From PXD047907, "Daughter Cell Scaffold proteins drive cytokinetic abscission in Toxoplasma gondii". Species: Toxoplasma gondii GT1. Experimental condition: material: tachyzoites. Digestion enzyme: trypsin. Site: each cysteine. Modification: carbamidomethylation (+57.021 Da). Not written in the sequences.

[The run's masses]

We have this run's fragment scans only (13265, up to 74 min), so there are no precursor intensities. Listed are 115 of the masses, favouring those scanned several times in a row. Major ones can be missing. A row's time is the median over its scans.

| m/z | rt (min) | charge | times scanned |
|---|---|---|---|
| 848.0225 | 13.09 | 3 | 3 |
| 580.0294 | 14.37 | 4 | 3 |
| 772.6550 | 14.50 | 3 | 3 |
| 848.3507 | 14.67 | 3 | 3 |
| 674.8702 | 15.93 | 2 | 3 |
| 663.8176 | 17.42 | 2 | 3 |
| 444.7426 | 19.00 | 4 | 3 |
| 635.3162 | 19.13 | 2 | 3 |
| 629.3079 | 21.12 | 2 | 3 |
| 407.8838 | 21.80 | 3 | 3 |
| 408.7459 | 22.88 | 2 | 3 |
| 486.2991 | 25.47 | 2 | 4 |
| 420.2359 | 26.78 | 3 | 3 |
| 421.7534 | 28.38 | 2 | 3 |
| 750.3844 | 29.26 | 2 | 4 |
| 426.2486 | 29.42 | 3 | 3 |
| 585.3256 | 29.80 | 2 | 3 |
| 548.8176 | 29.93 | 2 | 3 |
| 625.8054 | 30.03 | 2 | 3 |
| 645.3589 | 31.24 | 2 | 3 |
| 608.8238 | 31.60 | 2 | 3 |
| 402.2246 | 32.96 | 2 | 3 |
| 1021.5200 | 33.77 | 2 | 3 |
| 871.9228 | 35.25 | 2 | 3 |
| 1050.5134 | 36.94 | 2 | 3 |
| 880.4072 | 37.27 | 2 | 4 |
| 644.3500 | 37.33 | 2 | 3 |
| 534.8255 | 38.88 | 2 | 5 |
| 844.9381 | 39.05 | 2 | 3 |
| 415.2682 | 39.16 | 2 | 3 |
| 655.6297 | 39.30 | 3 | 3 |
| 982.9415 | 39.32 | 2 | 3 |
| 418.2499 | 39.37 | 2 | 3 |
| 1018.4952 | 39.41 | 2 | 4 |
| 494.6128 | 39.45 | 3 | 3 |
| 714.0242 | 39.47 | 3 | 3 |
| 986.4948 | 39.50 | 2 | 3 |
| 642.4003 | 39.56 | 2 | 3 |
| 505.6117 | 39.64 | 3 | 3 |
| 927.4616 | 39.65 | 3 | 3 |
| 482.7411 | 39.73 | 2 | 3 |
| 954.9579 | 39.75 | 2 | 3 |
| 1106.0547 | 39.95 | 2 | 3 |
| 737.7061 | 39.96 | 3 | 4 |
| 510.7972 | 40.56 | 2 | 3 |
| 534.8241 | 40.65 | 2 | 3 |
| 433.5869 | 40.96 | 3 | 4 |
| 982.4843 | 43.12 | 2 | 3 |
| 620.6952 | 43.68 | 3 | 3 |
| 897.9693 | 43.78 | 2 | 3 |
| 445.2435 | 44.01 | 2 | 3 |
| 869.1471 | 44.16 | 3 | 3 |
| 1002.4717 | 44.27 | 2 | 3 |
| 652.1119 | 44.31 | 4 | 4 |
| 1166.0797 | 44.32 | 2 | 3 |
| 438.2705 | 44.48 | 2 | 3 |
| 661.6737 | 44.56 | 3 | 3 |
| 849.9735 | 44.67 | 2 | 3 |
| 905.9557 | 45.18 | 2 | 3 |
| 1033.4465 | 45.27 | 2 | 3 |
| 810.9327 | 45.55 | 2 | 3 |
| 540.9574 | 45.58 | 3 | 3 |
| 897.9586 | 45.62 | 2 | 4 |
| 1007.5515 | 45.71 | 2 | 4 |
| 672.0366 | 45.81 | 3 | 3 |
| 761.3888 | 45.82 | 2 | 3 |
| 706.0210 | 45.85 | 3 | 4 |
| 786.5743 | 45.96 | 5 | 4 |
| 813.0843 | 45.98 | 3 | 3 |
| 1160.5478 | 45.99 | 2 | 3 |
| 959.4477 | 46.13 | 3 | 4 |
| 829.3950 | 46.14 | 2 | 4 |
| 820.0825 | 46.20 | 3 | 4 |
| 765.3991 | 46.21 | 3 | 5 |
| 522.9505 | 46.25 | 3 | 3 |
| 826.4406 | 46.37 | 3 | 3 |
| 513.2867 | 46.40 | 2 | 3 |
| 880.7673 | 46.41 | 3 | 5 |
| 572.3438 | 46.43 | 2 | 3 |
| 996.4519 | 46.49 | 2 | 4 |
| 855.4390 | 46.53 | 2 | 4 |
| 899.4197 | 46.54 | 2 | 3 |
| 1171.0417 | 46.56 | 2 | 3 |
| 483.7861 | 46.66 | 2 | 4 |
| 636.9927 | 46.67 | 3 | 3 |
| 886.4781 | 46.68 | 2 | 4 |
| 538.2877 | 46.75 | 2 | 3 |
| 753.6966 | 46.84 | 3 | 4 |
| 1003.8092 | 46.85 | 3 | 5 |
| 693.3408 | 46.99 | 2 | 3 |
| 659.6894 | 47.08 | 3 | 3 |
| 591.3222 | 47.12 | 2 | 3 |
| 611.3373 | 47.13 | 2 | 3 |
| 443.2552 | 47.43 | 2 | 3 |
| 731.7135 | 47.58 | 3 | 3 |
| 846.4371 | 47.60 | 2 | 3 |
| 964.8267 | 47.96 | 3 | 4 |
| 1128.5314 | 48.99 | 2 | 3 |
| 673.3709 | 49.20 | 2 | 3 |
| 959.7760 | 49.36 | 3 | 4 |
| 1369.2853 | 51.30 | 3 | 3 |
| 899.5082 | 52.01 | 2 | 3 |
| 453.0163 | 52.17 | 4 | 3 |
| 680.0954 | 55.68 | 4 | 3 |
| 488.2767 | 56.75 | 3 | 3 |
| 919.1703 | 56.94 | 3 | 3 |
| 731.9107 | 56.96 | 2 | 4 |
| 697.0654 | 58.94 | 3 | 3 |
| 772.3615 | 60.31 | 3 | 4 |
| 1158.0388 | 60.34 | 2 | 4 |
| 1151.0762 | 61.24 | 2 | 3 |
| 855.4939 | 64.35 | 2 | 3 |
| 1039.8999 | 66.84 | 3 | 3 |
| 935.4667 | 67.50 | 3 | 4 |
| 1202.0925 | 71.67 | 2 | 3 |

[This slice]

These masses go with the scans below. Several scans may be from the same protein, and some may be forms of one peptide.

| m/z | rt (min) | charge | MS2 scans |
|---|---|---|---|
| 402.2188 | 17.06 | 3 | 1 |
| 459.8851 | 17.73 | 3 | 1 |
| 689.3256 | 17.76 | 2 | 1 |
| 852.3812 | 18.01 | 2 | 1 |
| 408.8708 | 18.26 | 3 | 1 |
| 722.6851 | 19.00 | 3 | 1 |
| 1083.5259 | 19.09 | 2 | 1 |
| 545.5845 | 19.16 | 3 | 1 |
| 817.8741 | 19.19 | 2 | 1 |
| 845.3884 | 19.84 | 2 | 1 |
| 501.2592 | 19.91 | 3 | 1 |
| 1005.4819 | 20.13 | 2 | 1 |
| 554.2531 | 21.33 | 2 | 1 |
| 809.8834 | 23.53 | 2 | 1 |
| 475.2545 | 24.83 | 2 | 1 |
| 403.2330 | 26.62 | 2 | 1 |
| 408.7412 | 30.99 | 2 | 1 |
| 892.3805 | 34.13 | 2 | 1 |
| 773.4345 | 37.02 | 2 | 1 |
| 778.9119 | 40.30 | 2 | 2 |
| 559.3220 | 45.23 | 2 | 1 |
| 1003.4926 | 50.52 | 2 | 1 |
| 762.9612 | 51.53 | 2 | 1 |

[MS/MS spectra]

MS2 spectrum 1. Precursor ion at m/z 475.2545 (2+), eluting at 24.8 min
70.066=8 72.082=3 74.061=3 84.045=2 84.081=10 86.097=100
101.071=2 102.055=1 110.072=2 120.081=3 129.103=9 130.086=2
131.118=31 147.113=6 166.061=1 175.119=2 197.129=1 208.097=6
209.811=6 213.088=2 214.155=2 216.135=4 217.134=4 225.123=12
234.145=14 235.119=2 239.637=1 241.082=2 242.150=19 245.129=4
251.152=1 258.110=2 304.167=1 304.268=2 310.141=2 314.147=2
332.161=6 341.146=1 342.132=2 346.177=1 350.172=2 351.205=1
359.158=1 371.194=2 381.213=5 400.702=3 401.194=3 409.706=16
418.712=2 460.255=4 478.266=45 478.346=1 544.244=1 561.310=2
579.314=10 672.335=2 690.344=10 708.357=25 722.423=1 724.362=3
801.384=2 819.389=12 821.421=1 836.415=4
Likeliest peptide: LQETPFSK (very strong)
Labelled peaks:
immonium P	70.066
immonium T	74.061
immonium E-H2O	84.045
immonium K-NH3	84.081
immonium L/I	86.097
immonium Q	101.071
immonium E	102.055
immonium F	120.081
y1-H2O	129.103
y1-NH3	130.086
y1	147.113
a2	214.155
y2-H2O	216.135
PF-CO internal	217.134
b2-NH3	225.123
y2	234.145
y4(2+)	239.637
b2	242.150
PF internal	245.129
QE internal	258.110
PFS internal	332.161
QET-H2O internal	341.146
TPF internal	346.177
QET internal	359.158
b3	371.194
y3	381.213
y7-H2O(2+)	409.706
y7(2+)	418.712
y4-H2O	460.255
y4	478.266
y5	579.314
y6-H2O	690.344
y6	708.357
y7-NH3	819.389
y7	836.415

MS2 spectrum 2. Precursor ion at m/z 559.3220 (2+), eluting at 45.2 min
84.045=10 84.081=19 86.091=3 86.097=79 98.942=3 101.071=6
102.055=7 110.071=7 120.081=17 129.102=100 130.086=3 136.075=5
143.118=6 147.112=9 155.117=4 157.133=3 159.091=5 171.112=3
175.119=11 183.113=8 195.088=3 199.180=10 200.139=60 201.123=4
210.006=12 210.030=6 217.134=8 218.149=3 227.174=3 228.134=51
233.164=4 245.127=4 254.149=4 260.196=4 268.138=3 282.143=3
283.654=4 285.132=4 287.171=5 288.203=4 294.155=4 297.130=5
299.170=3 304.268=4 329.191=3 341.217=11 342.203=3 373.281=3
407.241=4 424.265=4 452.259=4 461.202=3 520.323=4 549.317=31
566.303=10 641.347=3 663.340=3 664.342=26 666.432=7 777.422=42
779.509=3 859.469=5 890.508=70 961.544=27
Likeliest peptide: no reliable match

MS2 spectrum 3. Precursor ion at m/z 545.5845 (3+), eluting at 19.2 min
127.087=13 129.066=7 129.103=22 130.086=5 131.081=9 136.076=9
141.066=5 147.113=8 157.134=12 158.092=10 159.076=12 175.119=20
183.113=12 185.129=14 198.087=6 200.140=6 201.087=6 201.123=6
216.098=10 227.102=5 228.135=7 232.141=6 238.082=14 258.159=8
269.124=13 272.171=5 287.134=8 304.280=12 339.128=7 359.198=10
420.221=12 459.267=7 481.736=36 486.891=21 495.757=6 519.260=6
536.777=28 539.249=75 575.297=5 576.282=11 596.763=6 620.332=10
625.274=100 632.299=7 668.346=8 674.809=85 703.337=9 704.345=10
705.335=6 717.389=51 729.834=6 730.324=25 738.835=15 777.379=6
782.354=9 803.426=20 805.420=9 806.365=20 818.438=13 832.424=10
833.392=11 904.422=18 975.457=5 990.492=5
Likeliest peptide: ASQVGDDRPLTCCR (very strong)
Labelled peaks:
a2	131.081
b2-H2O	141.066
y1-NH3	158.092
b2	159.076
y1	175.119
SQ-H2O internal	198.087
QV-CO internal	200.140
SQ internal	216.098
QV internal	228.135
b3-H2O	269.124
b3	287.134
y7(2+)	481.736
y8(2+)	539.249
y9(2+)	596.763
y10(2+)	625.274
y11(2+)	674.809
y12-H2O(2+)	729.834
y12-NH3(2+)	730.324
y12(2+)	738.835
y13(2+)	782.354
y6	806.365

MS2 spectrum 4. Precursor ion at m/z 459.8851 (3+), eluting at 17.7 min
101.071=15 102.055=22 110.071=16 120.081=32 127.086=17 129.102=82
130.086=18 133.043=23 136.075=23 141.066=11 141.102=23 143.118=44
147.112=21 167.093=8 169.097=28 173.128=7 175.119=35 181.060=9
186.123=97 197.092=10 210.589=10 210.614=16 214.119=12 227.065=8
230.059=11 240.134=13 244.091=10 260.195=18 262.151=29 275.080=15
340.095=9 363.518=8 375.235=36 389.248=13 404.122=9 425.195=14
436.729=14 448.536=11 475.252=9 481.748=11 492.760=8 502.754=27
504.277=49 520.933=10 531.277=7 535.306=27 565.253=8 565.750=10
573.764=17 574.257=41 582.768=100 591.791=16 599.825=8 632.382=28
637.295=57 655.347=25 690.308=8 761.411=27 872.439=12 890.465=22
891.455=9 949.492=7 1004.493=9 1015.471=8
Likeliest peptide: NVCNEEKELSR (very strong)
Labelled peaks:
immonium E	102.055
immonium C(cam)	133.043
y1	175.119
a2	186.123
b2-NH3	197.092
b2	214.119
NE internal	244.091
y2	262.151
CN internal	275.080
y3	375.235
CNE internal	404.122
y7-H2O(2+)	436.729
y8(2+)	502.754
y4	504.277
y9-H2O(2+)	573.764
y9-NH3(2+)	574.257
y9(2+)	582.768
y6	761.411
y7-H2O	872.439
y7	890.465
y8	1004.493

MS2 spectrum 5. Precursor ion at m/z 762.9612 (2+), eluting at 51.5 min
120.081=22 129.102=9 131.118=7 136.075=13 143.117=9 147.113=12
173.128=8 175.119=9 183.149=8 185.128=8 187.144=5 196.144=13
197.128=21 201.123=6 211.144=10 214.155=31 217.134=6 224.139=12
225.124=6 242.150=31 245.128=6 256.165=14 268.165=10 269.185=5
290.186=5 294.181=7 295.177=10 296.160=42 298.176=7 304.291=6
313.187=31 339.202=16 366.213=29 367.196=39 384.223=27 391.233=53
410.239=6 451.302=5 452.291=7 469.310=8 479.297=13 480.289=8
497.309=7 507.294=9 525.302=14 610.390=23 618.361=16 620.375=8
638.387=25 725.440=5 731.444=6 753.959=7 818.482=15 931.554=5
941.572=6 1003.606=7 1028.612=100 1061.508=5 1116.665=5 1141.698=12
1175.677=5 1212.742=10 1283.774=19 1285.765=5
Likeliest peptide: QLAALPLSLGGIPFK (very strong)
Labelled peaks:
immonium F	120.081
y1-H2O	129.102
y1	147.113
LS-CO internal	173.128
LP-CO internal	183.149
LA internal	185.128
LS internal	201.123
LP internal	211.144
a2	214.155
PF-CO internal	217.134
b2-H2O	224.139
b2-NH3	225.124
b2	242.150
PF internal	245.128
LAA internal	256.165
GIP internal	268.165
y2	294.181
b3-H2O	295.177
b3-NH3	296.160
PLS internal	298.176
b3	313.187
b4-H2O	366.213
b4-NH3	367.196
b4	384.223
y3	391.233
a5	469.310
b5-H2O	479.297
b5	497.309
PLSLGG internal	525.302
y6	618.361
y7	731.444
parent-H2O(2+)	753.959
y8	818.482
y9	931.554
y10	1028.612
y11	1141.698
y12	1212.742
y13	1283.774

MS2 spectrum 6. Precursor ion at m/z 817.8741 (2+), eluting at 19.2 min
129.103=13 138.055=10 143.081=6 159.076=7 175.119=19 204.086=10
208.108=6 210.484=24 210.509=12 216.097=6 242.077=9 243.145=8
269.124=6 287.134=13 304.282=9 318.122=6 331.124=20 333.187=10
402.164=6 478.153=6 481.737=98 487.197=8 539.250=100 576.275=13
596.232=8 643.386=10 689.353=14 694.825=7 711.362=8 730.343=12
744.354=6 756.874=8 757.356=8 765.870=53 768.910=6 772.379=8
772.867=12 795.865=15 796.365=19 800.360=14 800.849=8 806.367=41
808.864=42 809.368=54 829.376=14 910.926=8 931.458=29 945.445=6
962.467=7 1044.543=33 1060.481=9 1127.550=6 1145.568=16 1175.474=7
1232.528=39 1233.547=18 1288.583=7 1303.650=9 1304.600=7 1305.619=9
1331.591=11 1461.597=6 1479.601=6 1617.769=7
The same neutral mass as scan 3, in a different charge state and at about the same time. Shared peaks include scan 3's b2, b3, y1, y6, y7(2+) and y8(2+).
Likeliest peptide: ASQVGDDRPLTCCR (very strong)
Labelled peaks:
b2	159.076
y1	175.119
SQ internal	216.097
b3-H2O	269.124
b3	287.134
y2-NH3	318.122
y3-NH3	478.153
y7(2+)	481.737
y8(2+)	539.250
y4	596.232
y6	806.367
parent-H2O(2+)	808.864
parent-NH3(2+)	809.368
b8	829.376
y7-NH3	945.445
y7	962.467
y10-NH3	1232.528
y11-NH3	1331.591

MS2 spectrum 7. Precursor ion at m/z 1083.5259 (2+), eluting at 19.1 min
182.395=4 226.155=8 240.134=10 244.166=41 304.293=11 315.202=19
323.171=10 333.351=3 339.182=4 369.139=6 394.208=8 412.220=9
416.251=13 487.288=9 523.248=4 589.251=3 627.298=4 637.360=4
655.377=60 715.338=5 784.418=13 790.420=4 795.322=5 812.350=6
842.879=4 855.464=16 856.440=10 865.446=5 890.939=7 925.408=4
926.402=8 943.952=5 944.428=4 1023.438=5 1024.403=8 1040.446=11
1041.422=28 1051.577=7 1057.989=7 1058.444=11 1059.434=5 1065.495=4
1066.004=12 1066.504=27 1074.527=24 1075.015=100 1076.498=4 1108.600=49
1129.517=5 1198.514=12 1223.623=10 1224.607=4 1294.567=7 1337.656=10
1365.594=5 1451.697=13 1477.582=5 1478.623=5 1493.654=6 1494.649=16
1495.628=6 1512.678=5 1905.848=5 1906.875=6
Likeliest peptide: QGAESNKNNDGPVAEPAATAPK (very strong)
Labelled peaks:
y2-H2O	226.155
PAA internal	240.134
y2	244.166
y3	315.202
b4-NH3	369.139
PAATA internal	412.220
y4	416.251
y5	487.288
y7-H2O	637.360
y7	655.377
b7	715.338
y8	784.418
b8-NH3	812.350
y9	855.464
y18(2+)	890.939
b9-H2O	925.408
b9-NH3	926.402
b10-H2O	1040.446
b10-NH3	1041.422
y11	1051.577
b10	1058.444
parent-H2O(2+)	1074.527
parent-NH3(2+)	1075.015
y12	1108.600
y13	1223.623
b13-NH3	1294.567
y14	1337.656
b14-NH3	1365.594
y15	1451.697
b15-H2O	1493.654
b15-NH3	1494.649
b20-NH3	1905.848

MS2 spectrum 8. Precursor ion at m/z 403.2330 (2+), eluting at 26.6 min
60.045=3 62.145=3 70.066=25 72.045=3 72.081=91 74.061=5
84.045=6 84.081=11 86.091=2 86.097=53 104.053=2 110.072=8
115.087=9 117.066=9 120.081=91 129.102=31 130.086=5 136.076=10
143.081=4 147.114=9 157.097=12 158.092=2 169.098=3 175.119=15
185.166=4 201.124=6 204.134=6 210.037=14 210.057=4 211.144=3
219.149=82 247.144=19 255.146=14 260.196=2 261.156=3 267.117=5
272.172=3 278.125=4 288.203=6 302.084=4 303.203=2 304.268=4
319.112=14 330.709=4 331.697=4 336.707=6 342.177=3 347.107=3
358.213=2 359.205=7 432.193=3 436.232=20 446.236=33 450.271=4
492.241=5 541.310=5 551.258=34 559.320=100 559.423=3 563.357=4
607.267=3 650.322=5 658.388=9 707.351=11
Likeliest peptide: FVLSSPR (very strong)
Labelled peaks:
immonium S	60.045
immonium P	70.066
immonium V	72.081
immonium L/I	86.097
immonium F	120.081
y1-NH3	158.092
y1	175.119
LS internal	201.124
a2	219.149
b2	247.144
y2-NH3	255.146
y2	272.172
y3-NH3	342.177
y3	359.205
y4	446.236
y5-H2O	541.310
y5	559.320
y6	658.388

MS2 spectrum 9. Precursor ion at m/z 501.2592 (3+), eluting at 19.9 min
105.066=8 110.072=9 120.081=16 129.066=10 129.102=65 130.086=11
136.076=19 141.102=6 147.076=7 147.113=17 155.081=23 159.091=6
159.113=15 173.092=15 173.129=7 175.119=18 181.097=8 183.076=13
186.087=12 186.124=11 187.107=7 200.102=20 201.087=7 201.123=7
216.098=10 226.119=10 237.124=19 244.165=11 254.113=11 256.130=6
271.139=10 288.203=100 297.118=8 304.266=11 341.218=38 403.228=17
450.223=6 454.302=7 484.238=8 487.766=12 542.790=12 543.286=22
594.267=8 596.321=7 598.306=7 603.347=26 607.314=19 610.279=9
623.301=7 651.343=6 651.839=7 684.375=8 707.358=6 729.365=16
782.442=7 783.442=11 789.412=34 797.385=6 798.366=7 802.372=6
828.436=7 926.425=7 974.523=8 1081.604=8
Likeliest peptide: EAAQQGKGESLDLR (very strong)
Labelled peaks:
a2	173.092
y1	175.119
b2-H2O	183.076
b2	201.087
b3-H2O	254.113
AAQ internal	271.139
y2	288.203
y3	403.228
y9(2+)	487.766
y10-H2O(2+)	542.790
y10-NH3(2+)	543.286
y5	603.347
y11-NH3(2+)	607.314
y12(2+)	651.343
y12(2+) iso1	651.839
y7	789.412
y9	974.523

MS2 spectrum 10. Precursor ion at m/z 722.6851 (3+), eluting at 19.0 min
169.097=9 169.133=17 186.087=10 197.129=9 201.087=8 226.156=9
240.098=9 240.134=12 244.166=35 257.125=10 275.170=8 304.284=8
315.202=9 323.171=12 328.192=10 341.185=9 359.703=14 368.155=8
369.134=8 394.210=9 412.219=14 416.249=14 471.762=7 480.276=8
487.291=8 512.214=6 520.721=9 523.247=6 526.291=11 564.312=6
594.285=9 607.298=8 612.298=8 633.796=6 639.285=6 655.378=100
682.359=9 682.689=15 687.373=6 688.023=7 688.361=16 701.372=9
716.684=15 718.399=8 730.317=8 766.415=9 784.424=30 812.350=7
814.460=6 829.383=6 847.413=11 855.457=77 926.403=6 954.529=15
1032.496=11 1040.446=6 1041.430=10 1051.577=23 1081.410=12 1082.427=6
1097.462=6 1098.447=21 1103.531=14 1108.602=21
The same neutral mass as scan 7, at another charge and at about the same time. The peaks in common include that scan's y3, y4, y5, y7, y8, y9, y11 and y12.
Likeliest peptide: QGAESNKNNDGPVAEPAATAPK (very strong)
Labelled peaks:
PA internal	169.097
PV-CO internal	169.133
b2	186.087
PV internal	197.129
AE internal	201.087
y2-H2O	226.156
b3-NH3	240.098
PAA internal	240.134
y2	244.166
b3	257.125
y3	315.202
y7(2+)	328.192
PAAT internal	341.185
b4-H2O	368.155
b4-NH3	369.134
PAATA internal	412.219
y4	416.249
y5	487.291
b10-H2O(2+)	520.721
y11(2+)	526.291
y7	655.378
parent-H2O(3+)	716.684
y8-H2O	766.415
y8	784.424
b8-NH3	812.350
b8	829.383
y9	855.457
b9-NH3	926.403
y10	954.529
b10-H2O	1040.446
b10-NH3	1041.430
y11	1051.577
b11-H2O	1097.462
b11-NH3	1098.447
y12	1108.602

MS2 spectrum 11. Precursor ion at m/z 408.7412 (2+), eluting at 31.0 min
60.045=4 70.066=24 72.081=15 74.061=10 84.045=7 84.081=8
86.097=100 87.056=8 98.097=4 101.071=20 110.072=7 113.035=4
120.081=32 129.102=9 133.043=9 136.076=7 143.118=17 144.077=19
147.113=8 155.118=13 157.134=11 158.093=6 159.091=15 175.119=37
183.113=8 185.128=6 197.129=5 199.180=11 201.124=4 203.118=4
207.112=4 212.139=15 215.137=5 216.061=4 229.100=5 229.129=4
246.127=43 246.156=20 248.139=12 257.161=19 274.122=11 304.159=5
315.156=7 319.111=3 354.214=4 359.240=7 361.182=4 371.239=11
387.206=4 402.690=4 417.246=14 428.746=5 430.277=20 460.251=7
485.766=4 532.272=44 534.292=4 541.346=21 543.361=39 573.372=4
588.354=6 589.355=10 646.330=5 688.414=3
Likeliest peptide: CLLAIAR (very strong)
Labelled peaks:
immonium L/I	86.097
a1	133.043
y1-NH3	158.093
y1	175.119
y2-NH3	229.129
a2	246.127
y2	246.156
b2	274.122
y3	359.240
b3	387.206
y4	430.277
y5	543.361

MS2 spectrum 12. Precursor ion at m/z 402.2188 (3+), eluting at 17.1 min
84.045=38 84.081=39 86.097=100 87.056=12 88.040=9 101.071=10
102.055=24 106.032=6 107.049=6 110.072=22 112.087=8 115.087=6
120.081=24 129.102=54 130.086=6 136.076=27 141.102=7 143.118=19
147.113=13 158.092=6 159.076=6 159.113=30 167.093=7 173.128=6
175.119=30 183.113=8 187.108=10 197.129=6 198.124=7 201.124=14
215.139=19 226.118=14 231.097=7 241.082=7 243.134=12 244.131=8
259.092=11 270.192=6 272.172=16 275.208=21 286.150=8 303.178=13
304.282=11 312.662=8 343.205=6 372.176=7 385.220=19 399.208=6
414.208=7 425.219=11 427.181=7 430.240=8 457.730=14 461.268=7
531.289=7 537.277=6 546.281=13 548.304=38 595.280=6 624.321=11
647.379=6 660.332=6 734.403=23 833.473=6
Likeliest peptide: IEEVSVSADKK (very strong)
Labelled peaks:
immonium E-H2O	84.045
immonium K-NH3	84.081
immonium L/I	86.097
immonium D	88.040
immonium E	102.055
y1-H2O	129.102
y1-NH3	130.086
y1	147.113
y3-NH3(2+)	187.108
a2	215.139
b2	243.134
y2	275.208
b3	372.176
y4	461.268
y10-H2O(2+)	537.277
y10(2+)	546.281
y5	548.304
y7	734.403
y8	833.473

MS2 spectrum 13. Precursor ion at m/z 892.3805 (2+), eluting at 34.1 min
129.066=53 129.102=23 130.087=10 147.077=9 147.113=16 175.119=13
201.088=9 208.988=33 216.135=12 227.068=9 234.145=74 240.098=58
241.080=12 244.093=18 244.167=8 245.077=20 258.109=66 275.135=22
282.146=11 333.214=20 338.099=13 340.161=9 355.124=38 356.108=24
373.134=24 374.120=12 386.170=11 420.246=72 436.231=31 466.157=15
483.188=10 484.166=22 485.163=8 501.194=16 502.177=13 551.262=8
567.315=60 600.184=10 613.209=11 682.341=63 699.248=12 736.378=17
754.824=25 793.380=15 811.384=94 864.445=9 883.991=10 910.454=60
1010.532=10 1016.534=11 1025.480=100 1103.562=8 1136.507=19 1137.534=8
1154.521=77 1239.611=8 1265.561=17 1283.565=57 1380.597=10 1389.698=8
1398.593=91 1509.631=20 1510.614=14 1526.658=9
Likeliest peptide: GAEQDEEDVEDFSVSK (very strong)
Labelled peaks:
b2	129.066
y1-H2O	129.102
y1-NH3	130.087
y1	147.113
AE internal	201.088
y2-H2O	216.135
DE-H2O internal	227.068
y2	234.145
b3-H2O	240.098
QD internal	244.093
DE internal	245.077
b3	258.109
y3	333.214
EQD-H2O internal	355.124
DEE-H2O internal	356.108
EQD internal	373.134
DEE internal	374.120
b4	386.170
y4	420.246
b5-H2O	483.188
b5-NH3	484.166
b5	501.194
EQDE internal	502.177
y5	567.315
b6-NH3	613.209
y6	682.341
y13-H2O(2+)	754.824
y7-H2O	793.380
y7	811.384
y8	910.454
y9	1025.480
y10-H2O	1136.507
y10	1154.521
y11-H2O	1265.561
y11	1283.565
y12	1398.593
y13-NH3	1509.631
y13	1526.658

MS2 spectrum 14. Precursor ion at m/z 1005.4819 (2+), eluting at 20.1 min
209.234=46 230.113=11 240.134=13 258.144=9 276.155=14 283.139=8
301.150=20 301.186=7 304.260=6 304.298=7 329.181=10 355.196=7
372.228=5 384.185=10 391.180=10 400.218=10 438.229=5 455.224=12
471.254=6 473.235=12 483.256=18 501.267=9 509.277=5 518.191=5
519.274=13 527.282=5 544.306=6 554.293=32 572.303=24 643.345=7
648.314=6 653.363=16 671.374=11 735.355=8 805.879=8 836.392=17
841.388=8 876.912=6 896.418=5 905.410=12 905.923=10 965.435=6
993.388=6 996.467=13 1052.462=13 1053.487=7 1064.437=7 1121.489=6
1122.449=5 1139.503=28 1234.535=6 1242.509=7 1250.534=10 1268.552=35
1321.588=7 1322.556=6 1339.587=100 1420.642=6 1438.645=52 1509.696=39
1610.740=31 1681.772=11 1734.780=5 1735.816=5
Likeliest peptide: VTGAATAVAESSETSEKDEK (very strong)
Labelled peaks:
TGA internal	230.113
b3-H2O	240.134
b3	258.144
y2	276.155
TGAA internal	301.150
a4	301.186
b4	329.181
y3	391.180
b5	400.218
b6-H2O	483.256
b6	501.267
y4	519.274
a7	544.306
b7-H2O	554.293
b7	572.303
y5	648.314
b8-H2O	653.363
b8	671.374
y6	735.355
y15(2+)	805.879
y7	836.392
y16(2+)	841.388
y17(2+)	876.912
y18-H2O(2+)	896.418
y18(2+)	905.410
y8	965.435
parent-H2O(2+)	996.467
y9	1052.462
y10-H2O	1121.489
y10	1139.503
y11-H2O	1250.534
y11	1268.552
y12-H2O	1321.588
y12-NH3	1322.556
y12	1339.587
y13-H2O	1420.642
y13	1438.645
y14	1509.696
y15	1610.740
y16	1681.772
b18	1734.780
y17-NH3	1735.816

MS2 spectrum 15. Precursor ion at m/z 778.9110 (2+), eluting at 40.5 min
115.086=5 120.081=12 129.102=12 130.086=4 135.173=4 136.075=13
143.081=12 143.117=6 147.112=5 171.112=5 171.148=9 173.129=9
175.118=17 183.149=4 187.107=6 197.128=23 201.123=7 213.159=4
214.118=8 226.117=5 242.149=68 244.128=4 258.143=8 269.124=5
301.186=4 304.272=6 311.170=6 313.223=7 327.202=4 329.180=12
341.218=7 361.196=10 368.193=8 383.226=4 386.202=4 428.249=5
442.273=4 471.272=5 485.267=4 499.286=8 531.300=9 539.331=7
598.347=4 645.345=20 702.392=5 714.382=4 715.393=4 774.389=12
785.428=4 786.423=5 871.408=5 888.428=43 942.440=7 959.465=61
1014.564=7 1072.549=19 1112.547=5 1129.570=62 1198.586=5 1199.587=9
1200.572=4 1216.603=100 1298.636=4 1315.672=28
Likeliest peptide: AAVVSGLANENGLWR (very strong)
Labelled peaks:
a2	115.086
b2	143.081
AV-CO internal	143.117
AV internal	171.112
y1	175.118
VS internal	187.107
VSG-H2O internal	226.117
b3	242.149
VSG internal	244.128
SGL internal	258.143
a4	313.223
SGLA internal	329.180
b4	341.218
y2	361.196
b5	428.249
b6	485.267
y4	531.300
y5	645.345
y6	774.389
y7-NH3	871.408
y7	888.428
y8-NH3	942.440
y8	959.465
y9	1072.549
y10-NH3	1112.547
y10	1129.570
y11-H2O	1198.586
y11-NH3	1199.587
y11	1216.603
y12-NH3	1298.636
y12	1315.672

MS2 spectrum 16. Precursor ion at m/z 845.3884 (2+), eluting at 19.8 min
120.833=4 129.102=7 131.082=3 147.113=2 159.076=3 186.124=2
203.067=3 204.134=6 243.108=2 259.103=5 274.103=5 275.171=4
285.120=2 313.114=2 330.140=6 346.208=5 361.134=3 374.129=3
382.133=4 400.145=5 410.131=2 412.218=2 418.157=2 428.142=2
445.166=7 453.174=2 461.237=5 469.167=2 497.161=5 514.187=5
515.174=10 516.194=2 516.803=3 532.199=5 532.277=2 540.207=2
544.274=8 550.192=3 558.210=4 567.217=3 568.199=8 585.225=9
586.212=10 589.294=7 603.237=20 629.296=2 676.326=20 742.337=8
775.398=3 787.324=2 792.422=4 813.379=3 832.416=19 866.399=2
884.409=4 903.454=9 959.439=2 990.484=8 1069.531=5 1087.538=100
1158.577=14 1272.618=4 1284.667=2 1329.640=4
Likeliest peptide: SADSGNAPSAGVSGADAAGK (very strong)
Labelled peaks:
y1-H2O	129.102
a2	131.082
y1	147.113
b2	159.076
y2-H2O	186.124
DS internal	203.067
y2	204.134
GNA internal	243.108
SGN internal	259.103
b3	274.103
y3	275.171
SGNA internal	330.140
y4	346.208
b4	361.134
DSGN internal	374.129
b5-H2O	400.145
PSAGV internal	412.218
b5	418.157
y5	461.237
b6-H2O	514.187
b6-NH3	515.174
b6	532.199
y6	532.277
y13(2+)	544.274
b7-H2O	585.225
b7-NH3	586.212
y7	589.294
b7	603.237
y8	676.326
y9	775.398
b9	787.324
y10	832.416
y11	903.454
y12	990.484
y13-H2O	1069.531
y13	1087.538
y14	1158.577
y15	1272.618
y16	1329.640

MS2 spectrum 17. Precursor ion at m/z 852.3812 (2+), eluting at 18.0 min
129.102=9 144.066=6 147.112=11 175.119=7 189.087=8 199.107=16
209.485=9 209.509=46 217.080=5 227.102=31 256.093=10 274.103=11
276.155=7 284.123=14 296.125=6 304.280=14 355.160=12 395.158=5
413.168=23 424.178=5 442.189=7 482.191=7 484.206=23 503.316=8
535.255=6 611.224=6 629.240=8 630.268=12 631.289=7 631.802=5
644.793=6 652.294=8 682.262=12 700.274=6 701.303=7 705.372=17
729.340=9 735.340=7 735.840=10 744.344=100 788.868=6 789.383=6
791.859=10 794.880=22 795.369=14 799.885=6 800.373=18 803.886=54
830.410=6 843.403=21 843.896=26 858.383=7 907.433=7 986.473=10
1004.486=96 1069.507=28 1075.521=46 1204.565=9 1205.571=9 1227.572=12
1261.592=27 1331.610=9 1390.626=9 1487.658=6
Likeliest peptide: DTPEGEAPSDSDKVEK (very strong)
Labelled peaks:
y1-H2O	129.102
y1	147.112
a2	189.087
TP internal	199.107
b2	217.080
PE internal	227.102
y2	276.155
PEG internal	284.123
b3-H2O	296.125
GEAP internal	355.160
PEGE internal	413.168
b5-H2O	482.191
y4	503.316
b6-H2O	611.224
b6	629.240
PSDSDK internal	630.268
y12(2+)	631.289
b7-H2O	682.262
b7	700.274
y6	705.372
y14-H2O(2+)	735.340
y14-H2O(2+) iso1	735.840
y14(2+)	744.344
y8	907.433
y9-H2O	986.473
y9	1004.486
y10	1075.521
y11	1204.565
y11 iso1	1205.571
y12	1261.592
y13	1390.626

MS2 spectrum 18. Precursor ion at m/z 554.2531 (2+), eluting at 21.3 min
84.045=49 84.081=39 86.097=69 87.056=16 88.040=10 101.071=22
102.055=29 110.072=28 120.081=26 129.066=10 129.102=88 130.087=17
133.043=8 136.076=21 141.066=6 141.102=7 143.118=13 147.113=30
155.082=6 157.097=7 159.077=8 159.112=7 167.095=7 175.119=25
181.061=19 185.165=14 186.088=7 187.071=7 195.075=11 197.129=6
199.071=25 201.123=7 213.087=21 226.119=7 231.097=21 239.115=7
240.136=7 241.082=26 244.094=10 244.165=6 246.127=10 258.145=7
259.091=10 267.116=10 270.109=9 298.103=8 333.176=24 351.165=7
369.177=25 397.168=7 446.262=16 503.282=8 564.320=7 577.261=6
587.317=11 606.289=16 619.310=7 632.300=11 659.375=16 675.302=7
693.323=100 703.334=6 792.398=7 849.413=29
Likeliest peptide: EEGVSCLGEK (very strong)
Labelled peaks:
immonium E-H2O	84.045
immonium K-NH3	84.081
immonium L/I	86.097
a1	102.055
y1-H2O	129.102
y1-NH3	130.087
immonium C(cam)	133.043
y1	147.113
a2	231.097
b2-H2O	241.082
y2-H2O	258.145
b2	259.091
b3-H2O	298.103
y3	333.176
b4-H2O	397.168
y4	446.262
y5	606.289
y6	693.323
y7	792.398
y8	849.413

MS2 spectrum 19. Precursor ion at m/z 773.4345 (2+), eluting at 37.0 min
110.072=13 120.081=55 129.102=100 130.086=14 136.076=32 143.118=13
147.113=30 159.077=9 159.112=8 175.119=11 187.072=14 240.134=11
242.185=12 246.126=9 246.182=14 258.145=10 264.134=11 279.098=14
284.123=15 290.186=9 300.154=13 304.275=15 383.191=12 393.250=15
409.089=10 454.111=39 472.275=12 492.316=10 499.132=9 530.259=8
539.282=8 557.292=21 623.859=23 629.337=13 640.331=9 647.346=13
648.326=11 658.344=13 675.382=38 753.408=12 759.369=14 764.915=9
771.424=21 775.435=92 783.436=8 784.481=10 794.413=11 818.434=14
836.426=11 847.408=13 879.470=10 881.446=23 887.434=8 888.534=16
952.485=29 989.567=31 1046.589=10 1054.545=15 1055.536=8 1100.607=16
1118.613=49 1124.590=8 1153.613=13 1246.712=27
Likeliest peptide: DAIKETLPGEVFVK (very strong)
Labelled peaks:
immonium F	120.081
y1-H2O	129.102
y1-NH3	130.086
y1	147.113
a2	159.077
b2	187.072
KE-H2O internal	240.134
IK internal	242.185
y2	246.182
KE internal	258.145
PGE internal	284.123
b3	300.154
PGEV internal	383.191
y3	393.250
IKET internal	472.275
y4	492.316
PGEVF internal	530.259
b5-H2O	539.282
b5	557.292
y11(2+)	623.859
b6-H2O	640.331
b6	658.344
b7-H2O	753.408
parent-NH3(2+)	764.915
b7	771.424
y7	775.435
y8	888.534
y9	989.567
b10	1054.545
y10-H2O	1100.607
y10	1118.613
b11	1153.613
y11	1246.712

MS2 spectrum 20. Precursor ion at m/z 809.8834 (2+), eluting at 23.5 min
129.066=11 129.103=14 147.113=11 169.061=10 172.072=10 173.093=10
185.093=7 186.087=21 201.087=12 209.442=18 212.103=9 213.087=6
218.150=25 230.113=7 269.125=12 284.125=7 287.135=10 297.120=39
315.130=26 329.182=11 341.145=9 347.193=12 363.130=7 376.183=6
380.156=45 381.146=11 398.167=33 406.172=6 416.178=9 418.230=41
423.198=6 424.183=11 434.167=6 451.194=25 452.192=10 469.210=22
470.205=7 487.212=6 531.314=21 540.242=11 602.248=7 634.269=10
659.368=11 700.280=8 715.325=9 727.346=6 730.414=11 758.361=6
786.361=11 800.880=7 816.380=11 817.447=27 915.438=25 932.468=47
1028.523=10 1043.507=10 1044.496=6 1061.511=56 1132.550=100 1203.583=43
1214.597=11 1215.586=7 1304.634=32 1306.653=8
Likeliest peptide: EGQTAAEDSAQIAEAK (very strong)
Labelled peaks:
y1-H2O	129.103
y1	147.113
b2-H2O	169.061
TA internal	173.093
GQ internal	186.087
AE internal	201.087
QT-H2O internal	212.103
y2	218.150
QT internal	230.113
a3	287.135
b3-H2O	297.120
b3	315.130
y3-H2O	329.182
y3	347.193
b4-H2O	398.167
b4	416.178
y4	418.230
b5	487.212
y5	531.314
b6-H2O	540.242
y6	659.368
y7	730.414
parent-H2O(2+)	800.880
y8	817.447
y9-NH3	915.438
y9	932.468
y10-H2O	1043.507
y10	1061.511
y11	1132.550
y12	1203.583
y13	1304.634

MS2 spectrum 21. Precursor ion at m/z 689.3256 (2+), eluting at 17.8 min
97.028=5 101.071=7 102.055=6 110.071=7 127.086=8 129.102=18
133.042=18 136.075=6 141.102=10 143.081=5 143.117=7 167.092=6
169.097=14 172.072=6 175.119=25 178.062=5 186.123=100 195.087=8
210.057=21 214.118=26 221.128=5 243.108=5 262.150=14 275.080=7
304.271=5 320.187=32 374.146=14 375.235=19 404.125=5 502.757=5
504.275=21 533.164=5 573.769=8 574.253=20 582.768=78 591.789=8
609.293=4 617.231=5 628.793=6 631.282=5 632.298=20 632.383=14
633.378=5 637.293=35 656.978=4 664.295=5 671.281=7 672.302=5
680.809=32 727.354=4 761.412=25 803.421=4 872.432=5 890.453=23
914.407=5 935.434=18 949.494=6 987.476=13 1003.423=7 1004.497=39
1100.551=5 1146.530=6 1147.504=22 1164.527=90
Same neutral mass as scan 4, in a different charge state and at about the same time. The peaks in common include scan 4's y2, y3, y4, y6, y7, y8, y8(2+) and y9(2+).
Likeliest peptide: NVCNEEKELSR (very strong)
Labelled peaks:
immonium E	102.055
immonium C(cam)	133.042
y1	175.119
a2	186.123
b2	214.118
y2	262.150
CN internal	275.080
b3	374.146
y3	375.235
CNE internal	404.125
y8(2+)	502.757
y4	504.275
CNEE internal	533.164
y9-H2O(2+)	573.769
y9-NH3(2+)	574.253
y9(2+)	582.768
b5	617.231
y10(2+)	632.298
parent-NH3(2+)	680.809
y6	761.412
y7	890.453
y8-NH3	987.476
b8	1003.423
y8	1004.497
y9-H2O	1146.530
y9-NH3	1147.504
y9	1164.527

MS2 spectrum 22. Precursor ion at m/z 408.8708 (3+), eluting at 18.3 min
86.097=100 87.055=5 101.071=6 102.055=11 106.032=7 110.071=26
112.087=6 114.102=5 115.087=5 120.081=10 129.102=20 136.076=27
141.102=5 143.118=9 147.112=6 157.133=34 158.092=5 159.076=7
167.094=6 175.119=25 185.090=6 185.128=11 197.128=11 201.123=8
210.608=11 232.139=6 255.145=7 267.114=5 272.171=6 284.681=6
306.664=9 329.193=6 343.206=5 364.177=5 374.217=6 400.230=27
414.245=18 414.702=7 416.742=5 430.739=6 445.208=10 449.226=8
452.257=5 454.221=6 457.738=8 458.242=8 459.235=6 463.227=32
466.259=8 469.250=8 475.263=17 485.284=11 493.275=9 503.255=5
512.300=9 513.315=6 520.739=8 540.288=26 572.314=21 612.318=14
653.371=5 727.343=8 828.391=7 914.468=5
Likeliest peptide: ALDPTDHGVSGR (very strong)
Labelled peaks:
immonium L/I	86.097
immonium H	110.071
immonium R-NH3	112.087
a2	157.133
y1-NH3	158.092
y1	175.119
b2	185.128
y2	232.139
y6(2+)	306.664
y7(2+)	364.177
y4-H2O	400.230
y8(2+)	414.702
y9-H2O(2+)	454.221
y5-NH3	458.242
y9(2+)	463.227
y5	475.263
y10(2+)	520.739
y6	612.318
y7	727.343
y8	828.391

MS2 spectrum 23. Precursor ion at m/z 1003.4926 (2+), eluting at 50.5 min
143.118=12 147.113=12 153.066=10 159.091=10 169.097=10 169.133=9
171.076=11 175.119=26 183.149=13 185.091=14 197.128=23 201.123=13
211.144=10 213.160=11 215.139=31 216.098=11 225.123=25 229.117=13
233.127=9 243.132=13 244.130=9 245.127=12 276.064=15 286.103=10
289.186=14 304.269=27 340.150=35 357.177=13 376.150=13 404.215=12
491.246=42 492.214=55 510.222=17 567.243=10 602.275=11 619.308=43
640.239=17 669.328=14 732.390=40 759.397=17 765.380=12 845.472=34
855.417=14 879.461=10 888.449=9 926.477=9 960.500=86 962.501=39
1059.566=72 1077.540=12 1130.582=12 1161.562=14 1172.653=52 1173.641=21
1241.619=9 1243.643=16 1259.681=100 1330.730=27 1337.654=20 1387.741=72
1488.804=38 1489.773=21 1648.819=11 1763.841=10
Likeliest peptide: ELDCTGASLVDLLQSDAAK (very strong)
Labelled peaks:
y1	147.113
y2-NH3	201.123
LV internal	213.160
a2	215.139
QS internal	216.098
b2-H2O	225.123
LD internal	229.117
b2	243.132
DC internal	276.064
y3	289.186
b3-H2O	340.150
y4	404.215
y5	491.246
y6-NH3	602.275
y6	619.308
y7	732.390
y8	845.472
y9	960.500
y10	1059.566
y11	1172.653
y12	1259.681
y13	1330.730
y14	1387.741
y16	1648.819
y17	1763.841

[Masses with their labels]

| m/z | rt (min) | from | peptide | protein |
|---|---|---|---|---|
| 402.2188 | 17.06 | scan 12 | IEEVSVSADKK | HTH La-type RNA-binding domain-containing protein (S7V5D6) |
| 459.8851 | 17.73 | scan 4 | NVCNEEKELSR | HTH La-type RNA-binding domain-containing protein (S7V5D6) |
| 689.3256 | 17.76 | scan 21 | NVCNEEKELSR | HTH La-type RNA-binding domain-containing protein (S7V5D6) |
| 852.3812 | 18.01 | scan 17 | DTPEGEAPSDSDKVEK | WD domain, G-beta repeat-containing protein (S7VMQ4) |
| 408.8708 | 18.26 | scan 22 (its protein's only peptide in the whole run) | ALDPTDHGVSGR | TBC domain-containing protein (S7WCL1) (rests on one peptide) |
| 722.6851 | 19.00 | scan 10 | QGAESNKNNDGPVAEPAATAPK | HTH La-type RNA-binding domain-containing protein (S7V5D6) |
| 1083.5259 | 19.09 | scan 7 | QGAESNKNNDGPVAEPAATAPK | HTH La-type RNA-binding domain-containing protein (S7V5D6) |
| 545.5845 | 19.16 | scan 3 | ASQVGDDRPLTCCR | WD domain, G-beta repeat-containing protein (S7VMQ4) |
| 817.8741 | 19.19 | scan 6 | ASQVGDDRPLTCCR | WD domain, G-beta repeat-containing protein (S7VMQ4) |
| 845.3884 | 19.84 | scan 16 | SADSGNAPSAGVSGADAAGK | Uncharacterized protein (S7W520) |
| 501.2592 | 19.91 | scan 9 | EAAQQGKGESLDLR | HTH La-type RNA-binding domain-containing protein (S7V5D6) |
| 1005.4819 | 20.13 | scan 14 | VTGAATAVAESSETSEKDEK | HTH La-type RNA-binding domain-containing protein (S7V5D6) |
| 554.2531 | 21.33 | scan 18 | EEGVSCLGEK | WD domain, G-beta repeat-containing protein (S7VMQ4) |
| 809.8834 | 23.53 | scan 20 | EGQTAAEDSAQIAEAK | HTH La-type RNA-binding domain-containing protein (S7V5D6) |
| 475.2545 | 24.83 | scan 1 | LQETPFSK | Putative histamine-releasing factor (A0A125YGX3) |
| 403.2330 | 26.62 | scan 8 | FVLSSPR | HTH La-type RNA-binding domain-containing protein (S7V5D6) |
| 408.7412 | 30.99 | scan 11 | CLLAIAR | Uncharacterized protein (S7W520) |
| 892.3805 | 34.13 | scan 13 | GAEQDEEDVEDFSVSK | HTH La-type RNA-binding domain-containing protein (S7V5D6) |
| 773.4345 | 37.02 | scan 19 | DAIKETLPGEVFVK | HTH La-type RNA-binding domain-containing protein (S7V5D6) |
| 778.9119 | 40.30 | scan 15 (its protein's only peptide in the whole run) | AAVVSGLANENGLWR | Transmembrane protein (A0A125YZK3) (rests on one peptide) |
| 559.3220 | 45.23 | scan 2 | no label | - |
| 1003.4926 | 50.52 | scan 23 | ELDCTGASLVDLLQSDAAK | Uncharacterized protein (S7W520) |
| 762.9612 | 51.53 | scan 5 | QLAALPLSLGGIPFK | HTH La-type RNA-binding domain-containing protein (S7V5D6) |

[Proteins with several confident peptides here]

- Scans 3, 6, 17 and 18: 3 peptides of WD domain, G-beta repeat-containing protein (TGGT1_243540, S7VMQ4). These scans cover residues 251-264, 321-330 and 388-403 of its 711 residues.
- Scans 4, 5, 7, 8, 9, 10, 12, 13, 14, 19, 20 and 21: 10 peptides of HTH La-type RNA-binding domain-containing protein (TGGT1_268950, S7V5D6). These scans cover residues 42-52, 105-125, 221-234, 239-249, 317-331, 414-429 and 480-537 of its 543 residues.
- Scans 11, 16 and 23: 3 peptides of Uncharacterized protein (TGGT1_224980, S7W520). These scans cover residues 245-251, 303-322 and 715-733 of its 1132 residues.